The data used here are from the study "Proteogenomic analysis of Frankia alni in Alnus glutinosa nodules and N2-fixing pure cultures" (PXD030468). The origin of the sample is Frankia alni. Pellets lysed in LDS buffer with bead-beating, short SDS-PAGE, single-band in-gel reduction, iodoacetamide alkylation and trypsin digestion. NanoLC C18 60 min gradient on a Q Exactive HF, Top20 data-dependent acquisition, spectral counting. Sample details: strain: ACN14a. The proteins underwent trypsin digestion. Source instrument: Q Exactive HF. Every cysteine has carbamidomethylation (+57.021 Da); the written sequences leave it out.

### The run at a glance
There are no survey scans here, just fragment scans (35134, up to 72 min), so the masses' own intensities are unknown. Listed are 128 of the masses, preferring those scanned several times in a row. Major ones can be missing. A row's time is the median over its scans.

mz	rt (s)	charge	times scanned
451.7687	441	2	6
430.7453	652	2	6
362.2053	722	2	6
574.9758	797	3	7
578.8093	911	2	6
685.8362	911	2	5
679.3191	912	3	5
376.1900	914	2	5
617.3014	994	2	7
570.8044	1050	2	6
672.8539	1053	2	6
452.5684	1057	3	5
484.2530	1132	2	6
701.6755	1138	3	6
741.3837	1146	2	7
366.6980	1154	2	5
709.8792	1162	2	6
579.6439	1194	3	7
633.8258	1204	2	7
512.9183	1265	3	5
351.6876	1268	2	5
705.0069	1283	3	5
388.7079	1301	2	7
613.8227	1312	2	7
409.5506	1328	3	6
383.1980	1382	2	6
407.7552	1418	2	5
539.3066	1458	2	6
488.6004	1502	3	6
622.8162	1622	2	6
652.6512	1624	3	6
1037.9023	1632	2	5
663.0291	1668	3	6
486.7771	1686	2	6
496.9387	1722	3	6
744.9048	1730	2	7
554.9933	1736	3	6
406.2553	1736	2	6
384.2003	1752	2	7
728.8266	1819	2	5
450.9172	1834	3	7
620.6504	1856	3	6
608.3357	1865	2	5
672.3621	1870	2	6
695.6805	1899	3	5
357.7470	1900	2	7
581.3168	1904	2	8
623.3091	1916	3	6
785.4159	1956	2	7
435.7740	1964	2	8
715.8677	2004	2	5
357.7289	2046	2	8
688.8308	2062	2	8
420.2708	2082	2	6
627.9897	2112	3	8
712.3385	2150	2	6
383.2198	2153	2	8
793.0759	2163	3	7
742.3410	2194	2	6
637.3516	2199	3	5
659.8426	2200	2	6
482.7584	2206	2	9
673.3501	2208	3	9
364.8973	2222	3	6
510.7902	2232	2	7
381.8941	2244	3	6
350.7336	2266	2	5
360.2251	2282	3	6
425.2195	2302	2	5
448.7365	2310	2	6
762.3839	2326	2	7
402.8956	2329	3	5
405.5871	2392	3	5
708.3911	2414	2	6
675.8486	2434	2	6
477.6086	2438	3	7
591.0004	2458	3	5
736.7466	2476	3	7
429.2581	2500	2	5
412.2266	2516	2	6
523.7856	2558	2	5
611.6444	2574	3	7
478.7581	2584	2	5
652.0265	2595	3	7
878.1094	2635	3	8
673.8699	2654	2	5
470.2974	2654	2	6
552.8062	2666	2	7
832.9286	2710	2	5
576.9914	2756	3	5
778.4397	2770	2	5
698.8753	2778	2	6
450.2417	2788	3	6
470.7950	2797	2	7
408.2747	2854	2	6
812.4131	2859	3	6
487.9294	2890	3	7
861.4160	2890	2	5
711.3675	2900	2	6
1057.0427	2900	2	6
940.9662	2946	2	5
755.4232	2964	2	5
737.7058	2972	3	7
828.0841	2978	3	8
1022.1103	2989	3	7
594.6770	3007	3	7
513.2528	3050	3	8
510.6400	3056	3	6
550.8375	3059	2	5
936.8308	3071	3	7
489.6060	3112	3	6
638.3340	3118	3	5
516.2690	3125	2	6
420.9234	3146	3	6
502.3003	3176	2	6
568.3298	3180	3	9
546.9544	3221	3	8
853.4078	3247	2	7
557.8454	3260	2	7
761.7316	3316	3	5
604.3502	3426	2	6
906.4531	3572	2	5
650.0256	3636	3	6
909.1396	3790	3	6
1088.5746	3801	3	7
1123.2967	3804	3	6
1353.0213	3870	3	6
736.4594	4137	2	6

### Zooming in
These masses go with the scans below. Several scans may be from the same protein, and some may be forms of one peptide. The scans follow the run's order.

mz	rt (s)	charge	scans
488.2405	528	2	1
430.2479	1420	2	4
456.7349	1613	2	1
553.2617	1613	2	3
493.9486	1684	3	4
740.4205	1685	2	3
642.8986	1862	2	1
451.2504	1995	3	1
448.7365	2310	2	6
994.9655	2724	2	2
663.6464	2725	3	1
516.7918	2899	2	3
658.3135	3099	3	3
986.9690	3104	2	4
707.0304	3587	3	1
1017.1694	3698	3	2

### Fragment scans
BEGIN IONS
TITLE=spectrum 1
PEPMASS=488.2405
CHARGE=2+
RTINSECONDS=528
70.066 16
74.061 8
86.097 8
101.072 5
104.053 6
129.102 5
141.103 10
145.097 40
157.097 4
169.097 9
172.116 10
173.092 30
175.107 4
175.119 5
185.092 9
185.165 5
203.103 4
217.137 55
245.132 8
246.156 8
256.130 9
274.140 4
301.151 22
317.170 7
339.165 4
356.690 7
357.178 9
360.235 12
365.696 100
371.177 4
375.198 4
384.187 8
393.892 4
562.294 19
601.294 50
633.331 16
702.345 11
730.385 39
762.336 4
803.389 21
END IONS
Candidates, best first:
1. TATTPEEAR (prob. 99%)
Peak annotations:
P immonium 70.066
a1 74.061
a2 145.097
b2 173.092
y1 175.119
y2 246.156
b3-18 256.130
b3 274.140
y5^2+ 301.151
b4-18 357.178
y3 375.198
y6 702.345
y7 803.389

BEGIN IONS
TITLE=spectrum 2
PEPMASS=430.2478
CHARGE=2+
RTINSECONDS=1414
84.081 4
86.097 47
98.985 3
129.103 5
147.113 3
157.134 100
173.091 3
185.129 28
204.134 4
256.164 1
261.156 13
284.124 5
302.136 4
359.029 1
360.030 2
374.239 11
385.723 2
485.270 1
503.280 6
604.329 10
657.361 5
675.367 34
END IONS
Candidates, best first:
1. AIATELGGK (prob. 99%)
Peak annotations:
K-17 immonium 84.081
L/I immonium 86.097
y1-18 129.103
y1 147.113
a2 157.134
AT internal 173.091
b2 185.129
y2 204.134
b3 256.164
y3 261.156
ATE-18 internal 284.124
ATE internal 302.136
y4 374.239
y8-18^2+ 385.723
y5-18 485.270
y5 503.280
y6 604.329
y7-18 657.361
y7 675.367

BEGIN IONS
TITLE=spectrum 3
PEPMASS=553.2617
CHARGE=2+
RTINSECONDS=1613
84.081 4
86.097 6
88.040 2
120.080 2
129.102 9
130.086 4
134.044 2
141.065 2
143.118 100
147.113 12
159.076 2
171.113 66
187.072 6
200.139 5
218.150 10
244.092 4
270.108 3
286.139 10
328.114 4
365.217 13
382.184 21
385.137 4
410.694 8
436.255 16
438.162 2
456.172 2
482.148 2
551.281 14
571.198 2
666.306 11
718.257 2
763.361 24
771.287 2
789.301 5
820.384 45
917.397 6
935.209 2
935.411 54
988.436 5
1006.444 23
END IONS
Candidates, best first:
1. VADGPDDAFAK (prob. 99%)
Peak annotations:
K-17 immonium 84.081
D immonium 88.040
F immonium 120.080
y1-18 129.102
y1-17 130.086
a2 143.118
y1 147.113
AD-28 internal 159.076
b2 171.113
AD internal 187.072
y2-18 200.139
y2 218.150
ADG internal 244.092
DGP internal 270.108
b3 286.139
PDD internal 328.114
y3 365.217
y7^2+ 382.184
DGPD internal 385.137
y8^2+ 410.694
y4 436.255
y5 551.281
y6 666.306
y7 763.361
y8 820.384
y9-18 917.397
y9 935.411
y10-18 988.436
y10 1006.444

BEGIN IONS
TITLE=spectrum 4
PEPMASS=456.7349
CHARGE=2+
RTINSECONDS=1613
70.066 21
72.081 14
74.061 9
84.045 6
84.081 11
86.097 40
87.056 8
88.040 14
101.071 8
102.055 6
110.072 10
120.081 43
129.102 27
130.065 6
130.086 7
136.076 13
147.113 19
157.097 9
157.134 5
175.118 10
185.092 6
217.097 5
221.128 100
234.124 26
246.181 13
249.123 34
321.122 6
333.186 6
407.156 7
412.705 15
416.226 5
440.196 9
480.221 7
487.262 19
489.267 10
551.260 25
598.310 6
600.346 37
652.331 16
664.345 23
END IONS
Candidates, best first:
1. TFLAM[Oxidation]ASR (prob. 99%)
Peak annotations:
a1 74.061
L/I immonium 86.097
F immonium 120.081
y1 175.118
a2 221.128
b2 249.123
y3 333.186
y4-64 416.226
y4 480.221
y5-64 487.262
y5 551.260
y6-64 600.346
y6 664.345

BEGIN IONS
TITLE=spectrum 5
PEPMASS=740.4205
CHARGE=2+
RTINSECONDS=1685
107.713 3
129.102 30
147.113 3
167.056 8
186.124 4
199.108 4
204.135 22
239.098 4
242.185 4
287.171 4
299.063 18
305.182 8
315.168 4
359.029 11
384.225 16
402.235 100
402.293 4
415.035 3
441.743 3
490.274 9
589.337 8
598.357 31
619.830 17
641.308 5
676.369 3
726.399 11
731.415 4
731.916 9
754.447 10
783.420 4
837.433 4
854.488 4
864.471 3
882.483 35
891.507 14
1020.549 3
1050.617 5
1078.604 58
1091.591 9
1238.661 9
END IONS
Candidates, best first:
1. KLFAEHGVPVPTGK (prob. 99%)
Peak annotations:
y1-18 129.102
y1 147.113
y2-18 186.124
PT internal 199.108
y2 204.135
b2 242.185
y3-18 287.171
y3 305.182
y4-18 384.225
y4 402.235
b8^2+ 441.743
b9^2+ 490.274
b5 589.337
y6 598.357
y12^2+ 619.830
y13^2+ 676.369
b6 726.399
precursor-18^2+ 731.415
precursor-17^2+ 731.916
y8 754.447
b7 783.420
a8 854.488
b8-18 864.471
b8 882.483
y9 891.507
y10 1020.549
a10 1050.617
b10 1078.604
y11 1091.591
y12 1238.661

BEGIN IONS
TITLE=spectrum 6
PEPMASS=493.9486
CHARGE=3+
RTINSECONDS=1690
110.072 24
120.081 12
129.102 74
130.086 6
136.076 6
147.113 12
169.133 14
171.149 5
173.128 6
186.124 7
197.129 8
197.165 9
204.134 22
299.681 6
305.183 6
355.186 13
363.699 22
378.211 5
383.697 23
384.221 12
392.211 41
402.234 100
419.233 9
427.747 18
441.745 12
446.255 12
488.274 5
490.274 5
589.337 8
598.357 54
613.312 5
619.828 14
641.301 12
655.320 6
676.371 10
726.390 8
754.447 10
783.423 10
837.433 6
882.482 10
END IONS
Same neutral mass as scan 5, at another charge and at about the same time. Recurring here: scan 5's y1, y2, y3, y4, y6, y8, y12^2+ and y13^2+.
Candidates, best first:
1. KLFAEHGVPVPTGK (prob. 99%)
Peak annotations:
H immonium 110.072
F immonium 120.081
y1-18 129.102
y1-17 130.086
y1 147.113
VP-28 internal 169.133
b3-18^2+ 186.124
VP internal 197.129
y2 204.134
y6^2+ 299.681
y3 305.183
b6-17^2+ 355.186
b6^2+ 363.699
b7-17^2+ 383.697
y4-18 384.221
b7^2+ 392.211
y4 402.234
b8^2+ 441.745
y9^2+ 446.255
precursor-17^3+ 488.274
b9^2+ 490.274
b5 589.337
y6 598.357
y12^2+ 619.828
y13^2+ 676.371
b6 726.390
y8 754.447
b8 882.482

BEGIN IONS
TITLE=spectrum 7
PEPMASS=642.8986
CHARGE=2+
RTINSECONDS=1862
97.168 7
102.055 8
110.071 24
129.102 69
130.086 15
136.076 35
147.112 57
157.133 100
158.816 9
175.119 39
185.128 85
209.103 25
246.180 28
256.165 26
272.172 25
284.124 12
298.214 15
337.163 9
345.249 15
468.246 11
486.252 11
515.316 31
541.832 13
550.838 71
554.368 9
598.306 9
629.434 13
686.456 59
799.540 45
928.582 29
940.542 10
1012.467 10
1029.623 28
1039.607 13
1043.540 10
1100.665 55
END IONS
Against scan 2, the neutral mass is about 425.30 Da heavier. Shared peaks include scan 2's b2, b3 and y1. Moved by the same mass: that scan's y2 to 629.434 (y6 here), y3 to 686.456 (y7 here), y4 to 799.540 (y8 here), y5 to 928.582 (y9 here), y6 to 1029.623 (y10 here).
Candidates, best first:
1. AIATELGGKVVVK (prob. 99%)
Peak annotations:
E immonium 102.055
y1-18 129.102
y1-17 130.086
y1 147.112
a2 157.133
b2 185.128
y2 246.180
b3 256.165
VVV internal 298.214
y3 345.249
b5-18 468.246
b5 486.252
y10^2+ 515.316
y11-18^2+ 541.832
y11^2+ 550.838
y6 629.434
y7 686.456
y8 799.540
y9 928.582
b10 940.542
y10 1029.623
b11 1039.607
y11 1100.665

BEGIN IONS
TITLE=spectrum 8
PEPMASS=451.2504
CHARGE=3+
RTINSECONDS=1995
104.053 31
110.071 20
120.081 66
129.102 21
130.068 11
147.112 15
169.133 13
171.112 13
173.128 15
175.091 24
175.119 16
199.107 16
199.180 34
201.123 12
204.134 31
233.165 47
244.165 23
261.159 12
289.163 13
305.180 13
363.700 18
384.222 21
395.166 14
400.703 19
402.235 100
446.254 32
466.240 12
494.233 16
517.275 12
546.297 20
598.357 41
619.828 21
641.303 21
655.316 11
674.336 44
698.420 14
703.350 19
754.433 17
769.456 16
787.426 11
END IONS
Against scan 6, this peptide measures about 128.09 Da lighter. Shared peaks include scan 6's y1, y2, y3, y4, y6, y8, y9^2+ and y12^2+.
Candidates, best first:
1. LFAEHGVPVPTGK (prob. 99%)
Peak annotations:
H immonium 110.071
F immonium 120.081
y1-18 129.102
y1 147.112
PT-28 internal 171.112
PT internal 199.107
y2 204.134
a2 233.165
b2 261.159
y3 305.180
y4-18 384.222
AEHG internal 395.166
y4 402.235
y9^2+ 446.254
y11^2+ 546.297
y6 598.357
y12^2+ 619.828
b6 655.316
y8 754.433

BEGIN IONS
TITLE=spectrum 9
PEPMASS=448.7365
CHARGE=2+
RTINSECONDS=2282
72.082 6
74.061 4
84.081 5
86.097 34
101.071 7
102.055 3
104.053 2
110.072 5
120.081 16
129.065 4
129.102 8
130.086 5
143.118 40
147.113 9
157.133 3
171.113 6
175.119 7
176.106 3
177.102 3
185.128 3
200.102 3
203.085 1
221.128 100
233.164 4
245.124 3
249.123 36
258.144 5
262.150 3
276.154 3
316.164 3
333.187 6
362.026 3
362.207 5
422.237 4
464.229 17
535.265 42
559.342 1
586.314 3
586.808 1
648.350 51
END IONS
Compared with scan 4, this peptide measures about 16.00 Da lighter. Shared peaks include that scan's b2, y1 and y3. Moved by the same mass: scan 4's y4 to 464.229, y5 to 535.265, y6 to 648.350.
Candidates, best first:
1. TFLAMASR (prob. 99%)
Peak annotations:
a1 74.061
L/I immonium 86.097
M immonium 104.053
F immonium 120.081
LA-28 internal 157.133
y1 175.119
LA internal 185.128
AM internal 203.085
a2 221.128
y2-17 245.124
b2 249.123
y2 262.150
y3-17 316.164
y3 333.187
b3 362.207
y4 464.229
y5 535.265
y6 648.350

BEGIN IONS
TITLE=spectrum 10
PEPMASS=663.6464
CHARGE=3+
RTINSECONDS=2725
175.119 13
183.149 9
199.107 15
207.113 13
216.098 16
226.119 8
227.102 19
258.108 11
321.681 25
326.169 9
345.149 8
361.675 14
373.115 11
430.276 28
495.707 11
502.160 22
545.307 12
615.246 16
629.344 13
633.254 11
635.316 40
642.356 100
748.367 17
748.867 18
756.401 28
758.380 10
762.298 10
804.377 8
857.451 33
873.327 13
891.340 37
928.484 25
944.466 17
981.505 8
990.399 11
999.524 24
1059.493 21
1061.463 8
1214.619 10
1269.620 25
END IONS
Candidates, best first:
1. EGGM[Oxidation]EIEEVAATNPDALAR (prob. 99%)
Peak annotations:
y1 175.119
a3 216.098
y6^2+ 321.681
b4-18 373.115
y4 430.276
b5-18 502.160
y5 545.307
b6-18 615.246
b6 633.254
y6 642.356
y7 756.401
b7 762.298
y8 857.451
b8-18 873.327
b8 891.340
y9 928.484
y10-18 981.505
b9 990.399
y10 999.524

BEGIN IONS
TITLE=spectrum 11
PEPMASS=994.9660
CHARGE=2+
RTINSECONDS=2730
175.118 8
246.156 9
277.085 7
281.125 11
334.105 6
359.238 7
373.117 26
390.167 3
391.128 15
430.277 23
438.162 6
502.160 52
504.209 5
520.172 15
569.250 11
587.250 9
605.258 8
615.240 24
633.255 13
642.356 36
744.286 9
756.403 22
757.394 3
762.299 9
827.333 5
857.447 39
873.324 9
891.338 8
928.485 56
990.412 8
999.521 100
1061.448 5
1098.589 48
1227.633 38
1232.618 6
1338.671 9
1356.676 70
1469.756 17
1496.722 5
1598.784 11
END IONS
The same neutral mass as scan 10, at another charge and at about the same time. The peaks in common include scan 10's b9, y1, y4, y6, y7, y8, y9 and y10.
Candidates, best first:
1. EGGM[Oxidation]EIEEVAATNPDALAR (prob. 99%)
Peak annotations:
y1 175.118
y2 246.156
M[Oxidation]E internal 277.085
GM[Oxidation]E internal 334.105
y3 359.238
b4-18 373.117
M[Oxidation]EI internal 390.167
b4 391.128
y4 430.277
b5-18 502.160
b5 520.172
a6 605.258
b6-18 615.240
b6 633.255
y6 642.356
b7-18 744.286
y7 756.403
b7 762.299
y8 857.447
b8-18 873.324
b8 891.338
y9 928.485
b9 990.412
y10 999.521
b10 1061.448
y11 1098.589
y12 1227.633
y13-18 1338.671
y13 1356.676
y14 1469.756

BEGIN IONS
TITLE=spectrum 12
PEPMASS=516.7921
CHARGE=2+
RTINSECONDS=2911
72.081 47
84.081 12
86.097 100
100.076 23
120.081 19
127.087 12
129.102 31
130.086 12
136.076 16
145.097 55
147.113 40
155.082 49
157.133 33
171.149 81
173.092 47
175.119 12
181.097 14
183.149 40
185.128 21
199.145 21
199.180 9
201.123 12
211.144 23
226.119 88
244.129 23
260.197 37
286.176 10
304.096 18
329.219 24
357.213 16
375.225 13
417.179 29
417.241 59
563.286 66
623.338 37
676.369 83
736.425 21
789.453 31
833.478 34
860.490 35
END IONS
Candidates, best first:
1. ATAILGMDIK (prob. 99%)
Peak annotations:
K-17 immonium 84.081
L/I immonium 86.097
y1-18 129.102
y1-17 130.086
a2 145.097
y1 147.113
b2-18 155.082
AI-28 internal 157.133
b2 173.092
AI internal 185.128
b3-18 226.119
b3 244.129
y2 260.197
TAI internal 286.176
GMD internal 304.096
a4 329.219
b4 357.213
y3 375.225
LGMD internal 417.179
y5 563.286
y6 676.369
y7 789.453
y8 860.490

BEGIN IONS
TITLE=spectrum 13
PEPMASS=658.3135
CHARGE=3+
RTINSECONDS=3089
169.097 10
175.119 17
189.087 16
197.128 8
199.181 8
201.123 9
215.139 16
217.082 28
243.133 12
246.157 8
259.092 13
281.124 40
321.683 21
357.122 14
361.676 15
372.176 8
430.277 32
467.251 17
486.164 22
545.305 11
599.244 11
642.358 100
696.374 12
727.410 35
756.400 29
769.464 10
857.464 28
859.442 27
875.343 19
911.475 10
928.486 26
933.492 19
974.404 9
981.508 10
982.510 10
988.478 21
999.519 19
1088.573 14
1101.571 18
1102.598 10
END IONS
Compared with scan 10, this peptide measures about 16.00 Da lighter. Shared peaks include scan 10's y1, y4, y5, y6, y6^2+, y7, y9 and y10. Shifted by that mass: scan 10's b8 to 875.343.
Candidates, best first:
1. EGGMEIEEVAATNPDALAR (prob. 99%)
Peak annotations:
y1 175.119
EI-28 internal 215.139
EI internal 243.133
y2 246.157
EE internal 259.092
y6^2+ 321.683
b4-18 357.122
EIE internal 372.176
y4 430.277
b5-18 486.164
y5 545.305
b6-18 599.244
y6 642.358
y7 756.400
b8 875.343
y9 928.486
y10-18 981.508
y10-18 iso1 982.510
y10 999.519

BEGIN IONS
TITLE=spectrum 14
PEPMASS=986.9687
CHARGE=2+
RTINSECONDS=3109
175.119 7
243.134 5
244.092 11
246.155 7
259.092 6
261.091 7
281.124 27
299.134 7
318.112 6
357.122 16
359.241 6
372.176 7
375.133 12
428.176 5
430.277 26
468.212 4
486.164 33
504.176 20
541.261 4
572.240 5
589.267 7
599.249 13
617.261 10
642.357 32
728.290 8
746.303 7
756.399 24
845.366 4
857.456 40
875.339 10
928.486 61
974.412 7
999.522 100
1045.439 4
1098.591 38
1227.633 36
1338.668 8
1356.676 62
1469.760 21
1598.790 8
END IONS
Same neutral mass as scan 13, at another charge and at about the same time. Recurring here: that scan's b8, y1, y2, y4, y6, y7, y9 and y10.
Candidates, best first:
1. EGGMEIEEVAATNPDALAR (prob. 99%)
Peak annotations:
y1 175.119
EI internal 243.134
b3 244.092
y2 246.155
EE internal 259.092
ME internal 261.091
GME internal 318.112
b4-18 357.122
y3 359.241
EIE internal 372.176
b4 375.133
TNPD internal 428.176
y4 430.277
b5-18 486.164
b5 504.176
a6 589.267
b6-18 599.249
b6 617.261
y6 642.357
b7-18 728.290
b7 746.303
y7 756.399
b8 875.339
y9 928.486
b9 974.412
y10 999.522
y11 1098.591
y12 1227.633
y13-18 1338.668
y13 1356.676
y14 1469.760
y15 1598.790

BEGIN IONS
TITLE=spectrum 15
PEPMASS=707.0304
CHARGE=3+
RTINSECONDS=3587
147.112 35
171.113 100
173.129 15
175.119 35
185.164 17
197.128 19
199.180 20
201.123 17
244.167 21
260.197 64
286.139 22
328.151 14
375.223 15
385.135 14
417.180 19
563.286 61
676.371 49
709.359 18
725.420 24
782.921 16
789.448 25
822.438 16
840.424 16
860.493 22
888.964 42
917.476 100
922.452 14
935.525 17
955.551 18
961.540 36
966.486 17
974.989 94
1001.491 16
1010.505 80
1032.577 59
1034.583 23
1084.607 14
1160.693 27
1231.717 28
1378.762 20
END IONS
Relative to scan 3, this peptide measures about 1013.56 Da heavier. Recurring here: that scan's b2, b3 and y1. Shifted by that mass, divided by the ion's charge: that scan's y2 to 1231.717 (y12 here), y3 to 1378.762 (y13 here), y7^2+ to 888.964 (y17^2+ here), y8^2+ to 917.476 (y18^2+ here).
Candidates, best first:
1. VADGPDDAFAKATAILGMDIK (prob. 99%)
Peak annotations:
y1 147.112
b2 171.113
y2 260.197
b3 286.139
y3 375.223
DGPD internal 385.135
LGMD internal 417.180
y5 563.286
y6 676.371
y14^2+ 725.420
y15^2+ 782.921
y7 789.448
y16^2+ 840.424
y8 860.493
y17^2+ 888.964
y18^2+ 917.476
y9 961.540
y19-17^2+ 966.486
y19^2+ 974.989
y20-18^2+ 1001.491
y20^2+ 1010.505
y10 1032.577
y12 1231.717
y13 1378.762

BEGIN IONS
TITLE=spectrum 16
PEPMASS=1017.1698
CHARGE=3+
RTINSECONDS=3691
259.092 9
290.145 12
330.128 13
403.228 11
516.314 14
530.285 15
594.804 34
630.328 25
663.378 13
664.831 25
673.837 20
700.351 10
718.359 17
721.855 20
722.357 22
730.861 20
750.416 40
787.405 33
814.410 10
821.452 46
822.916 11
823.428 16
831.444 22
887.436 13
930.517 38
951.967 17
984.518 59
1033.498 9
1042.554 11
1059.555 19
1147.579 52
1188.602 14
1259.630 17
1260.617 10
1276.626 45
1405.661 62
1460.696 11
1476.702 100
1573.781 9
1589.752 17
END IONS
Candidates, best first:
1. GHTVHSVLVEEASNIAEEYYASFLLDR (prob. 99%)
Peak annotations:
EE internal 259.092
y2 290.145
EEA internal 330.128
y3 403.228
y4 516.314
b10^2+ 530.285
b11^2+ 594.804
b12^2+ 630.328
y5 663.378
b13-18^2+ 664.831
b13^2+ 673.837
b7-18 700.351
b7 718.359
b14-18^2+ 721.855
b14-17^2+ 722.357
b14^2+ 730.861
y6 750.416
b15^2+ 787.405
b16-17^2+ 814.410
y7 821.452
b16^2+ 822.916
b8 831.444
b17^2+ 887.436
b9 930.517
b18^2+ 951.967
y8 984.518
b19^2+ 1033.498
b10 1059.555
y9 1147.579
b11 1188.602
b12 1259.630
y10 1276.626
y11 1405.661
b14 1460.696
y12 1476.702
b15 1573.781

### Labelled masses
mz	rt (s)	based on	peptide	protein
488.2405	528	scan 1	TATTPEEAR	sucC
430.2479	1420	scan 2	AIATELGGK	sucC
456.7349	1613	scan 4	TFLAM[Oxidation]ASR	sucC
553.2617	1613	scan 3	VADGPDDAFAK	sucC
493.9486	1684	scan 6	KLFAEHGVPVPTGK	sucC
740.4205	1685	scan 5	KLFAEHGVPVPTGK	sucC
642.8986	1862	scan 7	AIATELGGKVVVK	sucC
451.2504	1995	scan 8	LFAEHGVPVPTGK	sucC
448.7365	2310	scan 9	TFLAMASR	sucC
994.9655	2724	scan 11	EGGM[Oxidation]EIEEVAATNPDALAR	sucC
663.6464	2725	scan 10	EGGM[Oxidation]EIEEVAATNPDALAR	sucC
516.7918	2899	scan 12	ATAILGMDIK	sucC
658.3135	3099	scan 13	EGGMEIEEVAATNPDALAR	sucC
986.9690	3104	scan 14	EGGMEIEEVAATNPDALAR	sucC
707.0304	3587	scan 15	VADGPDDAFAKATAILGMDIK	sucC
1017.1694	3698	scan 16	GHTVHSVLVEEASNIAEEYYASFLLDR	sucC

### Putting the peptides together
- Scans 1, 2, 3, 4, 5, 6, 7, 8, 9, 10, 11, 12, 13, 14, 15 and 16: 11 peptides of Succinate--CoA ligase [ADP-forming] subunit beta (sucC, Q0RRK0). These scans cover residues 27-62, 78-125 and 129-155 of its 405 residues.